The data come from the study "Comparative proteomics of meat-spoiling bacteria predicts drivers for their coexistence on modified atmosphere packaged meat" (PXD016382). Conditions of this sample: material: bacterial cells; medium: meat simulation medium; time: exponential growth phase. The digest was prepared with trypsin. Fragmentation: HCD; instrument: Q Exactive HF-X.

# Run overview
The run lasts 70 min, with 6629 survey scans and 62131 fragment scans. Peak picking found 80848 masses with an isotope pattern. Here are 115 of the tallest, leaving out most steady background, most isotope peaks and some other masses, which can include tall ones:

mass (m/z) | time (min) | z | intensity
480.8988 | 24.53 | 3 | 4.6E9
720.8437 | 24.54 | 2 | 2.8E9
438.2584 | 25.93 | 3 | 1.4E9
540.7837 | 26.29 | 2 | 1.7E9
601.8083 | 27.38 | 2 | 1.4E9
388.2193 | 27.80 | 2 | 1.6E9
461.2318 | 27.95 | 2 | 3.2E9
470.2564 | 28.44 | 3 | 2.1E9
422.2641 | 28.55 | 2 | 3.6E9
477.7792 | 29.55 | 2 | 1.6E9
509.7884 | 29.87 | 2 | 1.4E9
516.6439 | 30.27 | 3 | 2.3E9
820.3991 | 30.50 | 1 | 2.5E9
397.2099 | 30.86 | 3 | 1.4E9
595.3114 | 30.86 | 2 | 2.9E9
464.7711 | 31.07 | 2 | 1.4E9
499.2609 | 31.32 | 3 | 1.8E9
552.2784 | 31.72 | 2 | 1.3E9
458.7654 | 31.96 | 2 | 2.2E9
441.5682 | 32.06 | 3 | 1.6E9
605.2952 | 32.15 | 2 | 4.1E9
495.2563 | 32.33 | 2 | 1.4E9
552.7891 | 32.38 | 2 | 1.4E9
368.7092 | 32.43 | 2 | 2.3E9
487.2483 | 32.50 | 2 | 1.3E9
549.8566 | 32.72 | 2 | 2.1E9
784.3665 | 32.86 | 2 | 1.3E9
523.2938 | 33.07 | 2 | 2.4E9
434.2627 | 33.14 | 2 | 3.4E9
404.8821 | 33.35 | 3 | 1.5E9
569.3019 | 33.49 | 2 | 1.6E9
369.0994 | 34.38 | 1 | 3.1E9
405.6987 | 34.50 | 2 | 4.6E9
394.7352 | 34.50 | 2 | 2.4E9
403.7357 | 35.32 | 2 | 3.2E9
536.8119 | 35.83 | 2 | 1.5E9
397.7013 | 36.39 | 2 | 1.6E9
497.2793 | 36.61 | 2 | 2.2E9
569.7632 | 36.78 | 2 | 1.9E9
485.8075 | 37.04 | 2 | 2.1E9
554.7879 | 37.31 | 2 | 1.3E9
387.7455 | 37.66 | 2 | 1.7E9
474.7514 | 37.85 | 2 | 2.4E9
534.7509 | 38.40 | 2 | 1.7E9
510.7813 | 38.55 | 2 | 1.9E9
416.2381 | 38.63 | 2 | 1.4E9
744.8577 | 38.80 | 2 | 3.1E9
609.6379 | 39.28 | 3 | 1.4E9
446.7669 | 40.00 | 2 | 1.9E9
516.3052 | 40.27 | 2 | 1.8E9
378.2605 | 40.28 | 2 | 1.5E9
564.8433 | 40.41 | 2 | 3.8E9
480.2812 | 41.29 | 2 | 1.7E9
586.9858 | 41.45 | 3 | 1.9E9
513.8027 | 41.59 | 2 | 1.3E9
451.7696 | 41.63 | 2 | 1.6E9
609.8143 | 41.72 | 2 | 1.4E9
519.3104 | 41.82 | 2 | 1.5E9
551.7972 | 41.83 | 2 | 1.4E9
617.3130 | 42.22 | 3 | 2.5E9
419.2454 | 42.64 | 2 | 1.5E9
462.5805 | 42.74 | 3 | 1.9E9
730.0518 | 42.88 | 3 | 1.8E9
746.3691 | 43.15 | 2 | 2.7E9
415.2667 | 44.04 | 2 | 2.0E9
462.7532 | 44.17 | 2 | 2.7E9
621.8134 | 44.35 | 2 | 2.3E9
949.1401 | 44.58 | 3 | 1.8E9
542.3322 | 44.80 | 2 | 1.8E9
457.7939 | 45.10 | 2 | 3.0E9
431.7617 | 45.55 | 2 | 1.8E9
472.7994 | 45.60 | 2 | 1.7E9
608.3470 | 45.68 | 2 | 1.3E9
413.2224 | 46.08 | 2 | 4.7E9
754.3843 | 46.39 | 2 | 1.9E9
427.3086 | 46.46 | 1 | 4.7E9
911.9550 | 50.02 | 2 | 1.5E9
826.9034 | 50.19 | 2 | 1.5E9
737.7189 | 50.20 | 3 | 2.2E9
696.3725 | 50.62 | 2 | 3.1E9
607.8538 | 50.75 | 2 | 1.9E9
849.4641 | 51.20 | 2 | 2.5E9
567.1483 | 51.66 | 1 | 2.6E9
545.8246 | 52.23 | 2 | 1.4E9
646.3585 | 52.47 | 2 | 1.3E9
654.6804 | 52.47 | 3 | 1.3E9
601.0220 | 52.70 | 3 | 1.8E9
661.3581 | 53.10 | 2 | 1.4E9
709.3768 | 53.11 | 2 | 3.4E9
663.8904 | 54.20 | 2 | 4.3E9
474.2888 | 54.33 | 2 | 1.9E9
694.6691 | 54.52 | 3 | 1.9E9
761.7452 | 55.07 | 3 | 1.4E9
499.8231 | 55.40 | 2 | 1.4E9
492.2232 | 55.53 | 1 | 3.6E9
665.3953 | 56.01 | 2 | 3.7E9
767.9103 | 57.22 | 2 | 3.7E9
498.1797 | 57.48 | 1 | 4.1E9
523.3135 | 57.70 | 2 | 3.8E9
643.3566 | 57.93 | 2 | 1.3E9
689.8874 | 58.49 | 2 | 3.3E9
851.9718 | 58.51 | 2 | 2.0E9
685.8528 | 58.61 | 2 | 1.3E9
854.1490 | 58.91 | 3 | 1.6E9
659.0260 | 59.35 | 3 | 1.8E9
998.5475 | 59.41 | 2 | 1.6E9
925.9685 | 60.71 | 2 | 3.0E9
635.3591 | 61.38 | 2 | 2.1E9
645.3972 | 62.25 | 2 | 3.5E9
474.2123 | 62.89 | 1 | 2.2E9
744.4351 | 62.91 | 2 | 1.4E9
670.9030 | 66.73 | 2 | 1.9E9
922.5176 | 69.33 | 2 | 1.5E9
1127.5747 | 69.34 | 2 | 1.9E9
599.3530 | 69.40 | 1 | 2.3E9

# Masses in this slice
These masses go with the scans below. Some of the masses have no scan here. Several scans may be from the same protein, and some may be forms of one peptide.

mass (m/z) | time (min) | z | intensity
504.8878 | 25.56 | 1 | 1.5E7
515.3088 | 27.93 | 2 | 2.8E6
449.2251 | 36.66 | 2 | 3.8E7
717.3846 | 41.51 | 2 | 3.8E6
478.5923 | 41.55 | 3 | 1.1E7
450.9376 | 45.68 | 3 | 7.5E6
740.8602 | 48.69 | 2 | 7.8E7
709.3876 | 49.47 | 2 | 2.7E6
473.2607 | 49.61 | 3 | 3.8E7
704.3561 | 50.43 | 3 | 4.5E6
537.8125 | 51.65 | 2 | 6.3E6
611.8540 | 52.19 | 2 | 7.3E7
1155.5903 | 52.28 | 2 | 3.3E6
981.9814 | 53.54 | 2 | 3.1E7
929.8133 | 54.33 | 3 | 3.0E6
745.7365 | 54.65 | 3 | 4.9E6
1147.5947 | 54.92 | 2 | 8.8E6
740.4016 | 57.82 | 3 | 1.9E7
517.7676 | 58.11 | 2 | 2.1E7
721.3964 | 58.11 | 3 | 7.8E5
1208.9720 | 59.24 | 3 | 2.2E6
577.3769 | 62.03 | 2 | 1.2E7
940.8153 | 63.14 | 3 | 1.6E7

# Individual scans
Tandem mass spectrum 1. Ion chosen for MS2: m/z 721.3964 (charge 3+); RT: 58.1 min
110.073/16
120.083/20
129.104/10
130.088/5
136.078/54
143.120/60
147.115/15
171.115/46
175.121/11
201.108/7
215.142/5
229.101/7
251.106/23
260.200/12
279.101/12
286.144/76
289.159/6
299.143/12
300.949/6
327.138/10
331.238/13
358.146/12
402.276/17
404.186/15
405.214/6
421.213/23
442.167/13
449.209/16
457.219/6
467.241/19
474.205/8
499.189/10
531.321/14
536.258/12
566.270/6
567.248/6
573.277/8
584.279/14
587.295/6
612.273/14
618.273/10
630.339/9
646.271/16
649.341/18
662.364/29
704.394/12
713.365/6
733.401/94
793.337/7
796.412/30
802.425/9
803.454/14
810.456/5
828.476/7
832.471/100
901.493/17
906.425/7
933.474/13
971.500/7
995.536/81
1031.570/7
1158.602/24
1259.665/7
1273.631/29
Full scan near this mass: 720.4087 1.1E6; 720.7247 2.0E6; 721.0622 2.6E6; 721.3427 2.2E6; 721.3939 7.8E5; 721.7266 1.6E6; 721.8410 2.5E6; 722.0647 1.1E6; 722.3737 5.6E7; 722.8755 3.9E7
Peak assignments: 147.115: y1, 704.394: y6, 803.454: y7, 1031.570: y9, 1259.665: y11, 630.339: y11 2+, 802.425: b7, 901.493: b8, 129.104: y1-H2O, 130.088: y1-NH3, 713.365: b6-H2O
Call: KTQLMEAVPMEVVSIDLEK picked at isotope +2
Estimated probability: 75%
Also possible: -

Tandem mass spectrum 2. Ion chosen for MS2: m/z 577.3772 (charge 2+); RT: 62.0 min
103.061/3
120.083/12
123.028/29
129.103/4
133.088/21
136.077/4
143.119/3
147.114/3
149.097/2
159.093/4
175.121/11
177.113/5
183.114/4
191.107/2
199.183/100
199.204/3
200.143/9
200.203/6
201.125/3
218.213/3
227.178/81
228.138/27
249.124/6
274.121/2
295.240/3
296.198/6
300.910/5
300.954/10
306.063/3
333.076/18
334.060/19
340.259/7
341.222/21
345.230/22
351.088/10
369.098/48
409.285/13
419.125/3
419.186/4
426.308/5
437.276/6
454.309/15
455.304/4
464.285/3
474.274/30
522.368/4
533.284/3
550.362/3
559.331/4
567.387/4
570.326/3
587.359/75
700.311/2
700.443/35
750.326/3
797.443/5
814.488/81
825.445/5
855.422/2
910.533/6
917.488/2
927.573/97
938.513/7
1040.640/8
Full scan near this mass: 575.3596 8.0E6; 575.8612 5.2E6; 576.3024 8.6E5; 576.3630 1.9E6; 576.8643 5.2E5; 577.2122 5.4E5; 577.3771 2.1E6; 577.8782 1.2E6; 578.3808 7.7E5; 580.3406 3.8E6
Peak assignments: 175.121: y1, 345.230: y3, 474.274: y4, 587.359: y5, 700.443: y6, 814.488: y7, 927.573: y8, 464.285: y8 2+, 1040.640: y9, 227.178: b2, 340.259: b3, 454.309: b4, 567.387: b5, 570.326: y5-NH3, 910.533: y8-NH3, 437.276: b4-NH3, 550.362: b5-NH3, 199.183: a2, 200.143: internal LN-CO, 228.138: internal LN, 341.222: internal LLN
Call: LLLNIIEGIR
Estimated probability: 99%
Also possible: -

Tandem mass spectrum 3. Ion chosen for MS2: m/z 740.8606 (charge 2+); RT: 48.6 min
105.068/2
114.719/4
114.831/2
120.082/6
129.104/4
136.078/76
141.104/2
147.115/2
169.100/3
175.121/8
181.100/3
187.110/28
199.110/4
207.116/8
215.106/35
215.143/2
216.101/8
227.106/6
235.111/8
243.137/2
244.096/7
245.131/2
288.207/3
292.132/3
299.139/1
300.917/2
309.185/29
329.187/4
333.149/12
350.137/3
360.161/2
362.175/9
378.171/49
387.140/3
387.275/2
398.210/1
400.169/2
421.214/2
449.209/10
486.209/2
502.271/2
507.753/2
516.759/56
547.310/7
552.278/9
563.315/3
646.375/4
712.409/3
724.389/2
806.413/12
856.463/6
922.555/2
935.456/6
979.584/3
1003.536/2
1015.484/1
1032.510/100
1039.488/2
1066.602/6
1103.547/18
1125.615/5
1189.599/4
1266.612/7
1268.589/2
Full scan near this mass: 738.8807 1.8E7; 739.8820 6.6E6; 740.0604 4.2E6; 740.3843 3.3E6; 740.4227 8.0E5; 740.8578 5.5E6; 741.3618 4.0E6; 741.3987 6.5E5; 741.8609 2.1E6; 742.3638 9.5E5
Peak assignments: 175.121: y1, 288.207: y2, 387.275: y3, 547.310: y4, 646.375: y5, 806.413: y6, 935.456: y7, 1032.510: y8, 516.759: y8 2+, 1103.547: y9, 552.278: y9 2+, 1266.612: y10, 215.106: b2, 378.171: b3, 449.209: b4, 1015.484: y8-NH3, 507.753: y8-H2O 2+, 360.161: b3-H2O, 187.110: a2, 421.214: a4, 141.104: internal AP-CO, 169.100: internal AP, 199.110: internal PE-CO, 207.116: internal YA-CO, 227.106: internal PE, 235.111: internal YA, 387.140: internal PEC[Carbamidomethyl], 486.209: internal PEC[Carbamidomethyl]V, 136.078: Y immonium
Call: DVYAPEC[Carbamidomethyl]VC[Carbamidomethyl]VLR
Estimated probability: 99%
Also possible: -

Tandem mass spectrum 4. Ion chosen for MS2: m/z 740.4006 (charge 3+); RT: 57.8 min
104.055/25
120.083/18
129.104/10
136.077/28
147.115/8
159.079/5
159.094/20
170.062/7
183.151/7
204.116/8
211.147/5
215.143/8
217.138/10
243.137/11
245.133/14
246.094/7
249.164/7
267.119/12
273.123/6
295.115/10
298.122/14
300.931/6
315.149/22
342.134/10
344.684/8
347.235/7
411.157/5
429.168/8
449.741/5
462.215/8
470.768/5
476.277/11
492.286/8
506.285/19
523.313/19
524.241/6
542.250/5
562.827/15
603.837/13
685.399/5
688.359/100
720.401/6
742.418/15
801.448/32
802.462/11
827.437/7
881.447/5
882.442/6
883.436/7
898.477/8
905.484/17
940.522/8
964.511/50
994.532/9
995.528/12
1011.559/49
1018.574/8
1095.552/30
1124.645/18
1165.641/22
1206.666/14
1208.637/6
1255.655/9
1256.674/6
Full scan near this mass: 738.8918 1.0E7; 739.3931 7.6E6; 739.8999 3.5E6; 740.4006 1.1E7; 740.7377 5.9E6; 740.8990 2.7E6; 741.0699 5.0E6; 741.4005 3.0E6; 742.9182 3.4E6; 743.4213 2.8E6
Peak assignments: 147.115: y1, 347.235: y3, 476.277: y4, 688.359: y6, 344.684: y6 2+, 801.448: y7, 964.511: y8, 1095.552: y9, 1208.637: y10, 243.137: b2, 827.437: b7, 940.522: b8, 470.768: b8 2+, 1011.559: b9, 506.285: b9 2+, 1124.645: b10, 562.827: b10 2+, 129.104: y1-H2O, 994.532: b9-NH3, 215.143: a2, 183.151: internal LP-CO, 211.147: internal LP, 217.138: internal IM-CO, 245.133: internal IM, 267.119: internal MY-CO, 295.115: internal MY, 342.134: internal PDE, 429.168: internal PDES, 542.250: internal PDESI, 104.055: M immonium, 136.077: Y immonium
Call: LENNKIDLAIMYLPDESIK
Estimated probability: 99%
Also possible: -

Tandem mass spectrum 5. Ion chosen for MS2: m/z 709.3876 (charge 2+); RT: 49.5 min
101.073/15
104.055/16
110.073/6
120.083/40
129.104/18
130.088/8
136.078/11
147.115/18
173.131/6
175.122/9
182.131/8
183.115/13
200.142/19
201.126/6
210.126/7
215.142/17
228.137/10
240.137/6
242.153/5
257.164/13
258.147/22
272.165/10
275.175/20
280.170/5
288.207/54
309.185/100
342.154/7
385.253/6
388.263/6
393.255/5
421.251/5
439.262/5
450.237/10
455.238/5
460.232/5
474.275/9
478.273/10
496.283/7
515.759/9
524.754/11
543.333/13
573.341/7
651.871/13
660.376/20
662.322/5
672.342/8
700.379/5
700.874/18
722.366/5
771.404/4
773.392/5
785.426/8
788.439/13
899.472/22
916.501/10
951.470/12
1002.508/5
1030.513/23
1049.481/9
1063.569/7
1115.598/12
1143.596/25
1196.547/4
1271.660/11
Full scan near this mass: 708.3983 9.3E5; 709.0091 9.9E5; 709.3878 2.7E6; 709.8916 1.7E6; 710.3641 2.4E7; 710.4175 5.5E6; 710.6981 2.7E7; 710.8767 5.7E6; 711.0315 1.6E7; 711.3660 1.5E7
Peak assignments: 147.115: y1, 275.175: y2, 388.263: y3, 651.871: y11 2+, 672.342: b6, 785.426: b7, 899.472: b8, 450.237: b8 2+, 1030.513: b9, 515.759: b9 2+, 1143.596: b10, 1271.660: b11, 129.104: y1-H2O, 130.088: y1-NH3, 257.164: y2-H2O, 258.147: y2-NH3, 1115.598: a10, 700.379: precursor-H2O 2+, 700.874: precursor-NH3 2+, 272.165: internal TGL, 385.253: internal TGLL, 101.073: Q immonium, 104.055: M immonium
Call: DRETGLLNMIQK
Estimated probability: 99%
Also possible: -

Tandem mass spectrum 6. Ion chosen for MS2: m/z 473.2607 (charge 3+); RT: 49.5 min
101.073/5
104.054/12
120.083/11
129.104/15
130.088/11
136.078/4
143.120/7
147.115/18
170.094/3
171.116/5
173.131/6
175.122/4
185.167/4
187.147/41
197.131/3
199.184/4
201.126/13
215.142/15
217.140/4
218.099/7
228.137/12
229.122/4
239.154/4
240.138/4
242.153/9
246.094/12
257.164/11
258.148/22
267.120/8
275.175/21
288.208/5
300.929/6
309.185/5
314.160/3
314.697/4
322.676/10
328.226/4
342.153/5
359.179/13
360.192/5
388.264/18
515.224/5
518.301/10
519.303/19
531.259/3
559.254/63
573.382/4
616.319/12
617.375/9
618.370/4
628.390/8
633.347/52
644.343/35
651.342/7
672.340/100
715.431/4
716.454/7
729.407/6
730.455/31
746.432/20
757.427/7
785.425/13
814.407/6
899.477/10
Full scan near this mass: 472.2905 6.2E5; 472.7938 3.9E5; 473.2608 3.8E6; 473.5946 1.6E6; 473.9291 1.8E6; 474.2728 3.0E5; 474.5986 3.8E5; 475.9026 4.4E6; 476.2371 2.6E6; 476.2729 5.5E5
Same neutral mass as scan 5, at another charge and at about the same time. Recurring here: scan 5's b6, b7, b8, y1, y2 and y3.
Peak assignments: 147.115: y1, 275.175: y2, 388.264: y3, 519.303: y4, 633.347: y5, 746.432: y6, 559.254: b5, 672.340: b6, 785.425: b7, 899.477: b8, 129.104: y1-H2O, 130.088: y1-NH3, 257.164: y2-H2O, 258.148: y2-NH3, 616.319: y5-NH3, 729.407: y6-NH3, 531.259: a5, 644.343: a6, 757.427: a7, 143.120: internal GL-CO, 171.116: internal GL, 218.099: internal NM-CO, 228.137: internal LN, 242.153: internal IQ, 246.094: internal NM, 359.179: internal LNM, 101.073: Q immonium, 104.054: M immonium
Call: DRETGLLNMIQK
Estimated probability: 99%
Also possible: -

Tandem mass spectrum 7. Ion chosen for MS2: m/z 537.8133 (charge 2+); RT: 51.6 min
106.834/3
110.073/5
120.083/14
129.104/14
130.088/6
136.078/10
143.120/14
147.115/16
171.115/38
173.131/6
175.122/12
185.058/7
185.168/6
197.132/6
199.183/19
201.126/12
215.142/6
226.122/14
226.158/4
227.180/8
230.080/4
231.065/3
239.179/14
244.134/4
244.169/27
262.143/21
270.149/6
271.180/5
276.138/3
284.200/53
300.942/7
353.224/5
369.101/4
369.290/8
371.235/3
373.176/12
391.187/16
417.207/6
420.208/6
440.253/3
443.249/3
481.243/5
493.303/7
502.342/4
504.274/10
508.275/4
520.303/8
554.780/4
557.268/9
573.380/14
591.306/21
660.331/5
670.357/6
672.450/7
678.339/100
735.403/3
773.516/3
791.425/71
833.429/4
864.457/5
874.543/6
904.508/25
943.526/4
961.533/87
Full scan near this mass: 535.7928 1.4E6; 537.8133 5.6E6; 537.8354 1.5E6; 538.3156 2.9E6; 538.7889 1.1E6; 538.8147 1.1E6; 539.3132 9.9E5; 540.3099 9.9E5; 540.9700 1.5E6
Peak assignments: 147.115: y1, 262.143: y2, 391.187: y3, 504.274: y4, 591.306: y5, 678.339: y6, 791.425: y7, 904.508: y8, 961.533: y9, 171.115: b2, 284.200: b3, 129.104: y1-H2O, 130.088: y1-NH3, 244.134: y2-H2O, 373.176: y3-H2O, 660.331: y6-H2O, 943.526: y9-H2O, 143.120: a2, 173.131: internal LS-CO, 199.183: internal LL-CO, 201.126: internal LS, 227.180: internal LL, 371.235: internal GLLS, 417.207: internal SSIE
Call: IGLLSSIEDK
Estimated probability: 99%
Also possible: -

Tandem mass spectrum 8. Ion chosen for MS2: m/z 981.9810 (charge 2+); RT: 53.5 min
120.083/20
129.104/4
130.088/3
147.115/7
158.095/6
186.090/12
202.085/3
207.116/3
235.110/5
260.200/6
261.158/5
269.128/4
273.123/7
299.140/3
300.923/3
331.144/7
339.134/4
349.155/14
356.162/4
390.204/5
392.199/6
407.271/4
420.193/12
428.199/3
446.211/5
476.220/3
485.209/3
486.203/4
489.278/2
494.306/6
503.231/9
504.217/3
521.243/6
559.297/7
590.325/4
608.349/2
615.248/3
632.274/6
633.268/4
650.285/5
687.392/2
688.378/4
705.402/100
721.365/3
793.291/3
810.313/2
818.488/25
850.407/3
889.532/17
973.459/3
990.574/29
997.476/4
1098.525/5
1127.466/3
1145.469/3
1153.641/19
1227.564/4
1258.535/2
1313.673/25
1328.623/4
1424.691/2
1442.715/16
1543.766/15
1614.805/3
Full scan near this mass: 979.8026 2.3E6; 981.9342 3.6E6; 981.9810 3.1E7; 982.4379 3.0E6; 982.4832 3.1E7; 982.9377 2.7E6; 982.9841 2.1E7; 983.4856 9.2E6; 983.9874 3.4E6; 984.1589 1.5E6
Peak assignments: 147.115: y1, 260.200: y2, 407.271: y3, 494.306: y4, 608.349: y5, 705.402: y6, 818.488: y7, 889.532: y8, 990.574: y9, 1153.641: y10, 1313.673: y11, 1442.715: y12, 1543.766: y13, 1614.805: y14, 235.110: b2, 349.155: b3, 420.193: b4, 521.243: b5, 650.285: b6, 810.313: b7, 1145.469: b10, 129.104: y1-H2O, 130.088: y1-NH3, 687.392: y6-H2O, 688.378: y6-NH3, 331.144: b3-H2O, 503.231: b5-H2O, 504.217: b5-NH3, 632.274: b6-H2O, 793.291: b7-NH3, 1127.466: b10-H2O, 207.116: a2, 392.199: a4, 973.459: precursor-NH3 2+, 158.095: internal NA-CO, 186.090: internal NA, 202.085: internal SN, 273.123: internal SNA, 299.140: internal PNS, 446.211: internal PNSF, 559.297: internal PNSFI, 120.083: F immonium
Call: FSNATEC[Carbamidomethyl]YTALPNSFIK
Estimated probability: 99%
Also possible: -

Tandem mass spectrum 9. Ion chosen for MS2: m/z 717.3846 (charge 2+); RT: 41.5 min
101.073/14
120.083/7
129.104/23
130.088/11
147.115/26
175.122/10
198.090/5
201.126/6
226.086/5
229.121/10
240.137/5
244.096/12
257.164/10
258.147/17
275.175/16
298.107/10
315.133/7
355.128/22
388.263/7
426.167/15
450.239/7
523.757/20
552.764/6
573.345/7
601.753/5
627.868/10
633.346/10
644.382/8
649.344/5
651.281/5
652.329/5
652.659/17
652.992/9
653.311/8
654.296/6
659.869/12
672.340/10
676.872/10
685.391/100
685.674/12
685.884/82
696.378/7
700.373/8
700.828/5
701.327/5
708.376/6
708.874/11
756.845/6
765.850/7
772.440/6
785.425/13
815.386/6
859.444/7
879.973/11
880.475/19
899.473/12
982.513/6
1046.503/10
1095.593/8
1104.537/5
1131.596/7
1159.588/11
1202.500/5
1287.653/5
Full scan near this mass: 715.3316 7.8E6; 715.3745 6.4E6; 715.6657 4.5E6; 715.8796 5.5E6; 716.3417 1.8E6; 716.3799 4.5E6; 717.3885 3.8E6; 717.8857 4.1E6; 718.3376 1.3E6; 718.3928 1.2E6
Compared with scan 5, the neutral mass is about 15.99 Da heavier. Recurring here: that scan's b6, b7, b8, b8 2+, y1, y2 and y3. Shifted by that mass, divided by the ion's charge: that scan's b9 to 1046.503, b9 2+ to 523.757, b10 to 1159.588, b11 to 1287.653, y11 2+ to 659.869.
Peak assignments: 147.115: y1, 275.175: y2, 388.263: y3, 649.344: y5, 659.869: y11 2+, 672.340: b6, 785.425: b7, 899.473: b8, 450.239: b8 2+, 1046.503: b9, 523.757: b9 2+, 1159.588: b10, 1287.653: b11, 129.104: y1-H2O, 130.088: y1-NH3, 257.164: y2-H2O, 258.147: y2-NH3, 627.868: y11-CH4SO 2+, 982.513: b9-CH4SO, 1095.593: b10-CH4SO, 1131.596: a10, 708.376: precursor-H2O 2+, 708.874: precursor-NH3 2+, 101.073: Q immonium
Call: DRETGLLNM[Oxidation]IQK
Estimated probability: 99%
Also possible: -

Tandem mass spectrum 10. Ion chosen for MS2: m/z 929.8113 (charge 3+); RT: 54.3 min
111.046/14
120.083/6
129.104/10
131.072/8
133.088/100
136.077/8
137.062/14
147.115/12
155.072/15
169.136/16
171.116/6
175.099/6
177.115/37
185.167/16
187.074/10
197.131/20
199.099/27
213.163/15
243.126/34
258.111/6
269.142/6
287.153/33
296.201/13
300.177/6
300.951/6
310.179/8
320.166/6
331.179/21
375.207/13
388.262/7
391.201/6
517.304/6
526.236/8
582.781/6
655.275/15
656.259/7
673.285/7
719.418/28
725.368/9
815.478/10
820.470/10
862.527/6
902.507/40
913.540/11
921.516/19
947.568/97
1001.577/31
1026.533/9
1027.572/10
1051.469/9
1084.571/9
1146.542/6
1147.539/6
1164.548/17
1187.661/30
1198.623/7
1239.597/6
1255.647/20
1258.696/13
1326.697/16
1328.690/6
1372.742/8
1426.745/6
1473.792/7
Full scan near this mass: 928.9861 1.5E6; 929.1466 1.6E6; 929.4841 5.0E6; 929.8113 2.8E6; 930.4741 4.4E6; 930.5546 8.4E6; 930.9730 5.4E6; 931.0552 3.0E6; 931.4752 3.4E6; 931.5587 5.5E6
Peak assignments: 147.115: y1, 310.179: y2, 719.418: y6, 820.470: y7, 921.516: y8, 1084.571: y9, 1198.623: y10, 1255.647: y11, 1326.697: y12, 1026.533: y19 2+, 1328.690: y24 2+, 1051.469: b9, 526.236: b9 2+, 1164.548: b10, 582.781: b10 2+, 129.104: y1-H2O, 1146.542: b10-H2O, 120.083: F immonium, 136.077: Y immonium, 1147.539: b10-H2O iso1
Call: ESFKNQMADLPVVAGNYTTPAQLYK picked at isotope +2
Estimated probability: 99%
Also possible: -

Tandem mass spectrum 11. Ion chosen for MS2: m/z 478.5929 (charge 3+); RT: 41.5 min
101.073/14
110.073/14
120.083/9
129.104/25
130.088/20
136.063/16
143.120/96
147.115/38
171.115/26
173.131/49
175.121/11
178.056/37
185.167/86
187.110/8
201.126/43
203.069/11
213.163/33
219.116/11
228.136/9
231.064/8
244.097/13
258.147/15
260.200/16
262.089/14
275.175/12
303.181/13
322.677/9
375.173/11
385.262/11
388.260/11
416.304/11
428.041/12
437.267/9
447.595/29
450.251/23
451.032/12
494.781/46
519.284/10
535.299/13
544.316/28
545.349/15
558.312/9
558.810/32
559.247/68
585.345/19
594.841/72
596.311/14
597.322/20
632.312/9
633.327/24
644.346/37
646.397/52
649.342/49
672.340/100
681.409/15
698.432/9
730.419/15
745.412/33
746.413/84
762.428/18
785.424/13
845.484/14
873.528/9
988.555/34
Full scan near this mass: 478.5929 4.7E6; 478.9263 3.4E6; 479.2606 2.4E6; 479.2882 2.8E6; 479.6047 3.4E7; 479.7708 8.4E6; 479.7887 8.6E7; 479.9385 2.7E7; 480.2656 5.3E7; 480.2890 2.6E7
Same neutral mass as scan 9, at another charge and at about the same time. Shared peaks include that scan's b6, b7, y1, y2, y3 and y5.
Peak assignments: 147.115: y1, 275.175: y2, 388.260: y3, 535.299: y4, 649.342: y5, 762.428: y6, 672.340: b6, 785.424: b7, 129.104: y1-H2O, 130.088: y1-NH3, 258.147: y2-NH3, 585.345: y5-CH4SO, 632.312: y5-NH3, 698.432: y6-CH4SO, 644.346: a6, 375.173: internal LNM[Oxidation], 101.073: Q immonium
Call: DRETGLLNM[Oxidation]IQK
Estimated probability: 99%
Also possible: -

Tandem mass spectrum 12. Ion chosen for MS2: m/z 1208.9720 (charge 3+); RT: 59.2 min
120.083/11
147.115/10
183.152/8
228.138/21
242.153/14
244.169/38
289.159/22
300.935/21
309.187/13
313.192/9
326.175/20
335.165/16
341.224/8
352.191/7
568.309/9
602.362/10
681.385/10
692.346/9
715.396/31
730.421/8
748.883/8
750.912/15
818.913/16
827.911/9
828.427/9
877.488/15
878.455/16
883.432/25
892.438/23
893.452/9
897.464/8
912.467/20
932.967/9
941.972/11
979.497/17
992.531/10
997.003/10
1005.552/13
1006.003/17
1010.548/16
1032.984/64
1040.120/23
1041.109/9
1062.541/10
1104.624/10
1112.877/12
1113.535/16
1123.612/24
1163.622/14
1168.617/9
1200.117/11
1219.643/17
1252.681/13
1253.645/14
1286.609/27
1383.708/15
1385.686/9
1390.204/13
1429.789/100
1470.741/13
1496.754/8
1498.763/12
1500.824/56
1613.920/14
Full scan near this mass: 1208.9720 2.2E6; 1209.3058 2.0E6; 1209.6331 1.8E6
Peak assignments: 147.115: y1, 244.169: y2, 602.362: y6, 730.421: y7, 877.488: y8, 1005.552: y9, 1104.624: y10, 1219.643: y11, 1429.789: y13, 715.396: y13 2+, 1500.824: y14, 750.912: y14 2+, 1613.920: y15, 897.464: b8, 1010.548: b9, 1123.612: b10, 1252.681: b11, 1496.754: b13, 748.883: b13 2+, 827.911: b15 2+, 892.438: b16 2+, 941.972: b17 2+, 1006.003: b18 2+, 1062.541: b19 2+, 1498.763: y28-H2O 2+, 992.531: b9-H2O, 818.913: b15-H2O 2+, 883.432: b16-H2O 2+, 932.967: b17-H2O 2+, 997.003: b18-H2O 2+, 228.138: internal VQ, 242.153: internal QI, 313.192: internal QIA, 326.175: internal PID, 341.224: internal VQI, 120.083: F immonium
Call: YPVLHDATIIEEDGTEVQIAPIDVQFQSASLPK picked at isotope +1
Estimated probability: 98%
Also possible: -

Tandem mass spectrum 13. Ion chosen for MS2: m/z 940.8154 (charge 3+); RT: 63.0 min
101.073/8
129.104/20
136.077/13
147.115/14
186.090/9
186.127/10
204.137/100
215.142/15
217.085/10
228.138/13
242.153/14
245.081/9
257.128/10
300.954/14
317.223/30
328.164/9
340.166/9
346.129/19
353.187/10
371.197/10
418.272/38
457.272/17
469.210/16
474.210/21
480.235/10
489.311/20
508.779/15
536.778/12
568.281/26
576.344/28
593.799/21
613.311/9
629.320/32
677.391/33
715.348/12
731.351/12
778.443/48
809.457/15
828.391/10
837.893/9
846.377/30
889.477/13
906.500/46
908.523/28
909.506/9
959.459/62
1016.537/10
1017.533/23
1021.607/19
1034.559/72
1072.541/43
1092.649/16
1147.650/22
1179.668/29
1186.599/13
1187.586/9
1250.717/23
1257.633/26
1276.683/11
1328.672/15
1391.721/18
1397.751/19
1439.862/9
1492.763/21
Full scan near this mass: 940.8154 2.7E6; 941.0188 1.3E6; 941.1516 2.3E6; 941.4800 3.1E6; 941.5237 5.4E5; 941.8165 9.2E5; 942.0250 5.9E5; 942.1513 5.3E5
Peak assignments: 147.115: y1, 204.137: y2, 317.223: y3, 418.272: y4, 489.311: y5, 576.344: y6, 677.391: y7, 778.443: y8, 906.500: y9, 1034.559: y10, 1147.650: y11, 1276.683: y12, 1391.721: y13, 1492.763: y14, 340.166: b3, 469.210: b4, 568.281: b5, 731.351: b6, 846.377: b7, 959.459: b8, 480.235: b8 2+, 1072.541: b9, 536.778: b9 2+, 1186.599: b10, 593.799: b10 2+, 1257.633: b11, 629.320: b11 2+, 1328.672: b12, 129.104: y1-H2O, 186.127: y2-H2O, 889.477: y9-NH3, 1016.537: y10-H2O, 1017.533: y10-NH3, 508.779: y10-H2O 2+, 828.391: b15-H2O 2+, 186.090: internal NA, 215.142: internal TI, 217.085: internal TD, 228.138: internal LN, 242.153: internal IQ, 245.081: internal DE, 257.128: internal QQ, 346.129: internal TDE, 101.073: Q immonium, 136.077: Y immonium
Call: TTHEVYDILNAATDEIQQTTSATIGK
Estimated probability: 99%
Also possible: -
Apparently also in the isolation window: EIAGLM[Oxidation]ASAIVSDSLLFK (2+), giving 371.197: b4, 908.523: y8, 1021.607: y9, 1092.649: y10, 1250.717: y12, 1397.751: y13

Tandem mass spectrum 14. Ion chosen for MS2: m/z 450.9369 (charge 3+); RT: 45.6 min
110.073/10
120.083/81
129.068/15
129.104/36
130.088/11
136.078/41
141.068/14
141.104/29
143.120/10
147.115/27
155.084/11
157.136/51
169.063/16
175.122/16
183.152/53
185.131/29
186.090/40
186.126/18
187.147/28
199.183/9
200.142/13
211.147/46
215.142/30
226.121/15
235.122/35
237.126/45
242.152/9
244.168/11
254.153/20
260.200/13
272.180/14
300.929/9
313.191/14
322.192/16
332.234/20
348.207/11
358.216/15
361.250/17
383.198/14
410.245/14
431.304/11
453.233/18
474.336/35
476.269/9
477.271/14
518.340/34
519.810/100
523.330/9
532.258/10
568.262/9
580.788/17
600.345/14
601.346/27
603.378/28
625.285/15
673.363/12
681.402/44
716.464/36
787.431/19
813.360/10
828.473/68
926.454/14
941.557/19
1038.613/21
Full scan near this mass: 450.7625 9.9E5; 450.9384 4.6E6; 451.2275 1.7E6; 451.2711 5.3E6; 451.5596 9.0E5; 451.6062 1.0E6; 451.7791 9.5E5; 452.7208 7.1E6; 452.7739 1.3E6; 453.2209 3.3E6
Peak assignments: 147.115: y1, 332.234: y3, 431.304: y4, 518.340: y5, 681.402: y6, 828.473: y7, 941.557: y8, 1038.613: y9, 519.810: y9 2+, 185.131: b2, 242.152: b3, 313.191: b4, 410.245: b5, 523.330: b6, 129.104: y1-H2O, 130.088: y1-NH3, 157.136: a2, 226.121: internal GAP, 358.216: internal PLF, 120.083: F immonium, 136.078: Y immonium
Call: IAGAPLFYSVGKK
Estimated probability: 99%
Also possible: -

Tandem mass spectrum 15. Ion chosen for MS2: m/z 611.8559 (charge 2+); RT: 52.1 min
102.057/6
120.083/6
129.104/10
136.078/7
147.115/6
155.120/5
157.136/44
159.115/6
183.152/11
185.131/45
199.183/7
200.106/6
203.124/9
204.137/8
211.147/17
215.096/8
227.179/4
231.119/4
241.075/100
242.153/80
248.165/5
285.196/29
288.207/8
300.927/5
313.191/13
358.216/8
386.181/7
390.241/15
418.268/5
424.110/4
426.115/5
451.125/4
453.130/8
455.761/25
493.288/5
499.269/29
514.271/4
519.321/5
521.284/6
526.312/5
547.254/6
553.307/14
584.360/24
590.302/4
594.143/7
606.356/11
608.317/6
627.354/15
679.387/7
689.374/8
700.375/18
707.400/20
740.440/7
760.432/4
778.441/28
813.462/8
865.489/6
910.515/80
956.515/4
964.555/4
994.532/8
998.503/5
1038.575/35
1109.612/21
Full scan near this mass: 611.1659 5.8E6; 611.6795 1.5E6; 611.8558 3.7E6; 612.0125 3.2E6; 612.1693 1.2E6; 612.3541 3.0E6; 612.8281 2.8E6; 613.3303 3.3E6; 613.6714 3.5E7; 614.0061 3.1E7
Compared with scan 14, the neutral mass is about 128.09 Da lighter. The peaks in common include that scan's b2, b3, b4 and y1. Shifted by that mass: that scan's y3 to 204.137 (y2 here), y5 to 390.241 (y4 here), y6 to 553.307 (y5 here), y7 to 700.375 (y6 here), y8 to 813.462 (y7 here).
Peak assignments: 147.115: y1, 204.137: y2, 390.241: y4, 553.307: y5, 700.375: y6, 813.462: y7, 910.515: y8, 455.761: y8 2+, 1038.575: y10, 1109.612: y11, 185.131: b2, 242.153: b3, 313.191: b4, 129.104: y1-H2O, 285.196: y3-H2O, 157.136: a2, 183.152: internal PL-CO, 200.106: internal AGA, 211.147: internal PL, 358.216: internal PLF, 521.284: internal PLFY, 608.317: internal PLFYS, 120.083: F immonium, 136.078: Y immonium
Call: IAGAPLFYSVGK
Estimated probability: 99%
Also possible: -
Apparently also in the isolation window: ANKAELIESVATSTGLTK (3+), giving 248.165: y2, 418.268: y4, 514.271: b5, 519.321: y5, 606.356: y6, 627.354: b6, 707.400: y7, 740.440: b7, 778.441: y8, 956.515: b9

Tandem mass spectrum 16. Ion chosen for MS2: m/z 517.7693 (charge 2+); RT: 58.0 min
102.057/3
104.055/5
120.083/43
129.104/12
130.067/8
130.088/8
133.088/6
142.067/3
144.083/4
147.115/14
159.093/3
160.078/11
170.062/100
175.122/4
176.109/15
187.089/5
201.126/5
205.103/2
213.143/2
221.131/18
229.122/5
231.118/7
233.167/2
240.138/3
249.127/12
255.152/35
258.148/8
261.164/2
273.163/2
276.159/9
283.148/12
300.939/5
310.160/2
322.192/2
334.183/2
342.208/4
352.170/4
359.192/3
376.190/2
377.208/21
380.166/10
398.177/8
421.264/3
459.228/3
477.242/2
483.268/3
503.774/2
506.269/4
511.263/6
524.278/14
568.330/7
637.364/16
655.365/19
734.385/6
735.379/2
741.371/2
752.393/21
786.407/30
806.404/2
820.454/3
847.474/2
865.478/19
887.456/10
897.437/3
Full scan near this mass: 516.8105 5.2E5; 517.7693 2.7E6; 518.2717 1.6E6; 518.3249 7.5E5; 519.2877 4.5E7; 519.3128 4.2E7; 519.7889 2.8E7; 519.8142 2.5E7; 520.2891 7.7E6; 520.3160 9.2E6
Peak assignments: 175.122: y1, 322.192: y2, 421.264: y3, 568.330: y4, 655.365: y5, 786.407: y6, 887.456: y7, 249.127: b2, 380.166: b3, 276.159: y4-NH3 2+, 231.118: b2-H2O, 221.131: a2, 352.170: a3, 334.183: internal SFV, 104.055: M immonium, 120.083: F immonium
Call: FTMSFVFR
Estimated probability: 99%
Also possible: -

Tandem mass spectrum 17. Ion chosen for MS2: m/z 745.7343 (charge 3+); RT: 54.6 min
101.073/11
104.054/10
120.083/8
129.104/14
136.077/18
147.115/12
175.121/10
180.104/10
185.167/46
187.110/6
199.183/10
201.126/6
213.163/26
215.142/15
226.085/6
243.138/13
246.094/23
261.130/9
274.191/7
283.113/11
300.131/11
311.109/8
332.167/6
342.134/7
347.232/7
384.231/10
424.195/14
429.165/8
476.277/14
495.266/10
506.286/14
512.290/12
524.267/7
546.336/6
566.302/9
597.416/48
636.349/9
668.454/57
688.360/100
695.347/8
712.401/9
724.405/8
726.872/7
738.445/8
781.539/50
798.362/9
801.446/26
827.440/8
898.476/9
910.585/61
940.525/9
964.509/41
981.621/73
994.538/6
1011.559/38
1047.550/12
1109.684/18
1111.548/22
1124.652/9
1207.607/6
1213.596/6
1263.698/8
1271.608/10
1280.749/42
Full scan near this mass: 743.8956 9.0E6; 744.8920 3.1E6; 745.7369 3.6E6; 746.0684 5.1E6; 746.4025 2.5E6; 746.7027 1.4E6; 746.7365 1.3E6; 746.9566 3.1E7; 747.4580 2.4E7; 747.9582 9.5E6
Relative to scan 4, the neutral mass is about 16.00 Da heavier. Shared peaks include scan 4's b9 2+, b10, y1, y3, y4, y6, y7 and y8. Moved by the same mass: that scan's y9 to 1111.548.
Peak assignments: 147.115: y1, 347.232: y3, 476.277: y4, 688.360: y6, 801.446: y7, 964.509: y8, 1111.548: y9, 243.138: b2, 712.401: b6, 827.440: b7, 940.525: b8, 1011.559: b9, 506.286: b9 2+, 1124.652: b10, 636.349: b11 2+, 129.104: y1-H2O, 1047.550: y9-CH4SO, 1207.607: y10-NH3, 994.538: b9-NH3, 215.142: a2, 724.405: precursor-CH4SO 3+, 332.167: internal AIM[Oxidation], 342.134: internal PDE, 424.195: internal IM[Oxidation]Y, 429.165: internal PDES, 104.054: M immonium, 136.077: Y immonium
Call: LENNKIDLAIM[Oxidation]YLPDESIK
Estimated probability: 99%
Also possible: -

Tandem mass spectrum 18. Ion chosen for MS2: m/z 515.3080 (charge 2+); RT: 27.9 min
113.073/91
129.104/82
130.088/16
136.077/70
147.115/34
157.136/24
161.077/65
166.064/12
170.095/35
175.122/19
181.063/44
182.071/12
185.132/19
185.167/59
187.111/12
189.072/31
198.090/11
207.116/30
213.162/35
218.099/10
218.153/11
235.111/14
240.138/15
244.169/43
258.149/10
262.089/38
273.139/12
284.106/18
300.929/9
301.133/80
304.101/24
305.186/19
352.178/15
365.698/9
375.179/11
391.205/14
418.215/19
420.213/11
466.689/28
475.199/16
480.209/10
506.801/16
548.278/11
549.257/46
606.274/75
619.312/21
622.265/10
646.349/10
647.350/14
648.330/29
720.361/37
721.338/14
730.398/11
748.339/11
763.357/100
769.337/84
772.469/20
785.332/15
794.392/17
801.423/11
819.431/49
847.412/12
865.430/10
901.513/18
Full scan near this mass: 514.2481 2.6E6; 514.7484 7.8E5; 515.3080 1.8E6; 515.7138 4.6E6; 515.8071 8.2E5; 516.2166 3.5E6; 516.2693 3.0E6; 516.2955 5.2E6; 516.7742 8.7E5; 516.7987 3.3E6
Peak assignments: 147.115: y1, 244.169: y2, 772.469: y7, 901.513: y8, 258.149: b2, 129.104: y1-H2O, 130.088: y1-NH3, 240.138: b2-H2O, 506.801: precursor-NH3 2+
Call: KETINVTPK
Estimated probability: 90%
Also possible: -
Apparently also in the isolation window: VIVTAGSQEK (2+), giving 213.162: b2, 548.278: y5, 619.312: y6, 720.361: y7, 819.431: y8

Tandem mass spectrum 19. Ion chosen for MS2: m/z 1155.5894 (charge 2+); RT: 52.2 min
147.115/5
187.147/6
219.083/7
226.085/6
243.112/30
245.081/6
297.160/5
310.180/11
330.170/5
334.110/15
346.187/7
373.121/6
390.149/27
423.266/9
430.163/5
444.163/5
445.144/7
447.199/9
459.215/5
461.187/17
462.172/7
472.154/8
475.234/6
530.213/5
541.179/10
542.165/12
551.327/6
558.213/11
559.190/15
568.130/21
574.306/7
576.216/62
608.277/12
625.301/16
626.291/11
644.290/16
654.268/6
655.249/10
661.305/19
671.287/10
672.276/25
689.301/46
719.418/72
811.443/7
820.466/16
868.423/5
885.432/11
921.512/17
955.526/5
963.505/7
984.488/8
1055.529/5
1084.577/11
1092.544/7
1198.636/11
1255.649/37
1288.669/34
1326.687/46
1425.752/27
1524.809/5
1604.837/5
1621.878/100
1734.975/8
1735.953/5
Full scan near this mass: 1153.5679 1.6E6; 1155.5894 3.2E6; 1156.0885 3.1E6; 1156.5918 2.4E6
Peak assignments: 147.115: y1, 310.180: y2, 423.266: y3, 551.327: y4, 719.418: y6, 820.466: y7, 921.512: y8, 1084.577: y9, 1198.636: y10, 1255.649: y11, 1326.687: y12, 1425.752: y13, 1621.878: y15, 811.443: y15 2+, 1734.975: y16, 243.112: b2, 390.149: b3, 461.187: b4, 576.216: b5, 689.301: b6, 885.432: b8, 984.488: b9, 1055.529: b10, 226.085: b2-NH3, 373.121: b3-NH3, 444.163: b4-NH3, 559.190: b5-NH3, 625.301: b6-CH4SO, 671.287: b6-H2O, 672.276: b6-NH3, 661.305: a6, 219.083: internal M[Oxidation]A, 297.160: internal PAQ, 334.110: internal M[Oxidation]AD, 447.199: internal M[Oxidation]ADL, 462.172: internal QM[Oxidation]AD
Call: NQM[Oxidation]ADLPVVAGNYTTPAQLYK
Estimated probability: 99%
Also possible: -

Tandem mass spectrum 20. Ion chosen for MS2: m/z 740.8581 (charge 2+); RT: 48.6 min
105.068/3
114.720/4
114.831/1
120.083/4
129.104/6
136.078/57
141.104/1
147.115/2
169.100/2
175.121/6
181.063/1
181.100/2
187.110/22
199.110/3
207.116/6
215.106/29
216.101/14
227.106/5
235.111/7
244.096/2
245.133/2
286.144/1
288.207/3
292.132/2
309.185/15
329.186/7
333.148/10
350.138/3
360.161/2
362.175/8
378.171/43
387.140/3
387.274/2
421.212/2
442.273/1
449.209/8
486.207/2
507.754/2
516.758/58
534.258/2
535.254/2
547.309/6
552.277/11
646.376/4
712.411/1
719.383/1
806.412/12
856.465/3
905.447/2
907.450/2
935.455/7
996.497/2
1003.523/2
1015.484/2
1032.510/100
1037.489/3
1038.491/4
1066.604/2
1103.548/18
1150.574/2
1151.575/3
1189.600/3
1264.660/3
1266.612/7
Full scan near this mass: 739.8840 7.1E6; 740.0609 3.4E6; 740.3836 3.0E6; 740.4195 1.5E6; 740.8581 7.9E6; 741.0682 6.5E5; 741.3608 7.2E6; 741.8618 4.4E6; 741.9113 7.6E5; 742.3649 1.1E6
The same precursor as scan 3 and at about the same time. The peaks in common include scan 3's y5, y6, y7, y8, y8 2+, y9, y9 2+ and y10.
Peak assignments: 175.121: y1, 288.207: y2, 387.274: y3, 547.309: y4, 646.376: y5, 806.412: y6, 935.455: y7, 1032.510: y8, 516.758: y8 2+, 1103.548: y9, 552.277: y9 2+, 1266.612: y10, 215.106: b2, 378.171: b3, 449.209: b4, 1015.484: y8-NH3, 507.754: y8-H2O 2+, 360.161: b3-H2O, 187.110: a2, 421.212: a4, 141.104: internal AP-CO, 169.100: internal AP, 199.110: internal PE-CO, 207.116: internal YA-CO, 227.106: internal PE, 235.111: internal YA, 387.140: internal PEC[Carbamidomethyl], 486.207: internal PEC[Carbamidomethyl]V, 136.078: Y immonium
Call: DVYAPEC[Carbamidomethyl]VC[Carbamidomethyl]VLR
Estimated probability: 99%
Also possible: -

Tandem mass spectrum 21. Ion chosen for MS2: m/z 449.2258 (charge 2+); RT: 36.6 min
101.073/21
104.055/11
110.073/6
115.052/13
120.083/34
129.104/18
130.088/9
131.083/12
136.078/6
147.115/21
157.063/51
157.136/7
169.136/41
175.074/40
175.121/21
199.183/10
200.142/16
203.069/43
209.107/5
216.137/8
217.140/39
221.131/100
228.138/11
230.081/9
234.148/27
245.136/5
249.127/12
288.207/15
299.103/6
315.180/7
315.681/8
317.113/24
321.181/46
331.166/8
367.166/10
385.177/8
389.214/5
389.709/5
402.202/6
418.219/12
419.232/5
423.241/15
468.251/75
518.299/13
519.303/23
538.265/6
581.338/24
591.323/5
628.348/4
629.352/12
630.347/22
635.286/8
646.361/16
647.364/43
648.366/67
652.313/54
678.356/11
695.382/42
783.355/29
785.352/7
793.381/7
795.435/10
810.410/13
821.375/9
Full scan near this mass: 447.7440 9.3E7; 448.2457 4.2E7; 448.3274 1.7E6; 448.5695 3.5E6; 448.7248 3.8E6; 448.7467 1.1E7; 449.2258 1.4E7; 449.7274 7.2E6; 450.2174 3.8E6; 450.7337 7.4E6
Peak assignments: 147.115: y1, 234.148: y2, 321.181: y3, 468.251: y4, 581.338: y5, 695.382: y6, 810.410: y7, 203.069: b2, 317.113: b3, 129.104: y1-H2O, 130.088: y1-NH3, 216.137: y2-H2O, 678.356: y6-NH3, 793.381: y7-NH3, 299.103: b3-H2O, 175.074: a2, 120.083: F immonium
Call: SDNIFSSK
Estimated probability: 99%
Also possible: -

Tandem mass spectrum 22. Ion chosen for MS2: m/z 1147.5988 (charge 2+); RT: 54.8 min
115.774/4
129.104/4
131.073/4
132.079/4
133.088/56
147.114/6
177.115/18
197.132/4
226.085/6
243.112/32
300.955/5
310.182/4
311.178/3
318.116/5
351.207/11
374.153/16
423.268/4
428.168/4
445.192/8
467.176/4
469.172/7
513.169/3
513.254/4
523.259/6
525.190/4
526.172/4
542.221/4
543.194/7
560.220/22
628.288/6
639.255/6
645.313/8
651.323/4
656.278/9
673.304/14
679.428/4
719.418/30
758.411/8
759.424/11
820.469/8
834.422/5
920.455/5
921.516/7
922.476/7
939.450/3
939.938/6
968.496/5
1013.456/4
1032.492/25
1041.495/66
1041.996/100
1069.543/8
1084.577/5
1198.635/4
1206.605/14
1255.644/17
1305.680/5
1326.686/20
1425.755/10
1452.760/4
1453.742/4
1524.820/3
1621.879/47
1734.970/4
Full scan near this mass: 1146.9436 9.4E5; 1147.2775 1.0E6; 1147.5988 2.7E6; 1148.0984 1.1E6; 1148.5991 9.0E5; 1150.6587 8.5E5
Against scan 19, the neutral mass is about 15.98 Da lighter. Shared peaks include that scan's y8, y9, y10, y11, y12, y13, y15 and y16. Moved by the same mass: that scan's b6 to 673.304, b9 to 968.496.
Peak assignments: 147.114: y1, 310.182: y2, 423.268: y3, 719.418: y6, 820.469: y7, 921.516: y8, 1084.577: y9, 1198.635: y10, 1255.644: y11, 1326.686: y12, 1425.755: y13, 1524.820: y14, 1621.879: y15, 1734.970: y16, 243.112: b2, 374.153: b3, 445.192: b4, 560.220: b5, 673.304: b6, 968.496: b9, 129.104: y1-H2O, 226.085: b2-NH3, 428.168: b4-NH3, 543.194: b5-NH3, 656.278: b6-NH3, 645.313: a6, 318.116: internal MAD
Call: NQMADLPVVAGNYTTPAQLYK
Estimated probability: 99%
Also possible: -

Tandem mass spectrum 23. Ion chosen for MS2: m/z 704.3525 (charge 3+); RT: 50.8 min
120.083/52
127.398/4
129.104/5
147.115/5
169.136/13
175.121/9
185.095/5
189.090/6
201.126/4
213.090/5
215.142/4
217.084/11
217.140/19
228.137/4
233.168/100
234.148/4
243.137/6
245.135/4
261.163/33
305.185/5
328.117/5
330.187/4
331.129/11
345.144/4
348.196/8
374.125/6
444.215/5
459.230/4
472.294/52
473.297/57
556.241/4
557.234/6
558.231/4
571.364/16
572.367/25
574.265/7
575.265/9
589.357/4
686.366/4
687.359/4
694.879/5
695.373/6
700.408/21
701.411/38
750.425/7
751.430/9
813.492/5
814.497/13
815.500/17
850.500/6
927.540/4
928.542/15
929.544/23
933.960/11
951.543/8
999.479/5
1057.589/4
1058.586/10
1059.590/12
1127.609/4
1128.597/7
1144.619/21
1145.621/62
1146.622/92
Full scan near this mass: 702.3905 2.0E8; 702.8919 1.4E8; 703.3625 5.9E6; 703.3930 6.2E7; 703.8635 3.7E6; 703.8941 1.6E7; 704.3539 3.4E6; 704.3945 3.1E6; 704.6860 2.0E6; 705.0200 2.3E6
Peak assignments: 147.115: y1, 933.960: y15 2+, 999.479: y16 2+, 245.135: b2, 129.104: y1-H2O, 217.140: a2, 120.083: F immonium
Call: IMDEEILFLHHDENLDK
Estimated probability: 60%
Also possible: -

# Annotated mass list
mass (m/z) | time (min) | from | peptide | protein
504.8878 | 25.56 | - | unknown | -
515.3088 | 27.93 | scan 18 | KETINVTPK | rseP
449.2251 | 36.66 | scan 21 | SDNIFSSK | LysR family transcriptional regulator (A0AAW9JY99)
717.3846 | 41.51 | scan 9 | DRETGLLNM[Oxidation]IQK | Lactonase family protein (A0AAW9JP01)
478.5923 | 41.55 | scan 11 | DRETGLLNM[Oxidation]IQK | Lactonase family protein (A0AAW9JP01)
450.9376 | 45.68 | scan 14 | IAGAPLFYSVGKK | LysR family transcriptional regulator (A0AAW9JY99)
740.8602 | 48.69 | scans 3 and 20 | DVYAPEC[Carbamidomethyl]VC[Carbamidomethyl]VLR | Lactonase family protein (A0AAW9JP01)
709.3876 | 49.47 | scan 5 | DRETGLLNMIQK | Lactonase family protein (A0AAW9JP01)
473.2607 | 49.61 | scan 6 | DRETGLLNMIQK | Lactonase family protein (A0AAW9JP01)
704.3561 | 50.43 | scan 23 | IMDEEILFLHHDENLDK (uncertain) | LysR family transcriptional regulator (A0AAW9JY99), if the peptide is right
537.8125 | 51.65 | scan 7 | IGLLSSIEDK | LysR family transcriptional regulator (A0AAW9JY99)
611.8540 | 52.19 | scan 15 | IAGAPLFYSVGK | LysR family transcriptional regulator (A0AAW9JY99)
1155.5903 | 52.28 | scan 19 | NQM[Oxidation]ADLPVVAGNYTTPAQLYK | LysR family transcriptional regulator (A0AAW9JY99)
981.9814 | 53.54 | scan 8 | FSNATEC[Carbamidomethyl]YTALPNSFIK | LysR family transcriptional regulator (A0AAW9JY99)
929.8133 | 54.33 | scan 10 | ESFKNQMADLPVVAGNYTTPAQLYK picked at isotope +2 | LysR family transcriptional regulator (A0AAW9JY99)
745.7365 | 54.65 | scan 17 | LENNKIDLAIM[Oxidation]YLPDESIK | LysR family transcriptional regulator (A0AAW9JY99)
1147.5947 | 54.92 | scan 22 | NQMADLPVVAGNYTTPAQLYK | LysR family transcriptional regulator (A0AAW9JY99)
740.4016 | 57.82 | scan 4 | LENNKIDLAIMYLPDESIK | LysR family transcriptional regulator (A0AAW9JY99)
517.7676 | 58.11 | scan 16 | FTMSFVFR | LysR family transcriptional regulator (A0AAW9JY99)
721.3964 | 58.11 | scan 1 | KTQLMEAVPMEVVSIDLEK picked at isotope +2 (uncertain) | rseP, if the peptide is right
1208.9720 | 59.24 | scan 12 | YPVLHDATIIEEDGTEVQIAPIDVQFQSASLPK picked at isotope +1 | rseP
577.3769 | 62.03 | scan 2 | LLLNIIEGIR | rseP
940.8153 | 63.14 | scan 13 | TTHEVYDILNAATDEIQQTTSATIGK | LysR family transcriptional regulator (A0AAW9JY99)

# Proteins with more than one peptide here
- Scans 2, 12 and 18: 3 peptides of Zinc metalloprotease (rseP, A0AAW9JS65). These scans cover residues 138-170, 264-272 and 377-386 of its 423 residues. Scan 1 may belong here too.
- Scans 3, 5, 6, 9, 11 and 20: 2 peptides of Lactonase family protein (RAK27_01420, A0AAW9JP01). These scans cover residues 320-343 of its 343 residues.
- Scans 4, 7, 8, 10, 13, 14, 15, 16, 17, 19, 21 and 22: 10 peptides of LysR family transcriptional regulator (RAK27_17925, A0AAW9JY99). These scans cover residues 5-12, 50-62, 75-100, 103-112, 144-162, 217-258 and 277-284 of its 315 residues. Scan 23 may belong here too.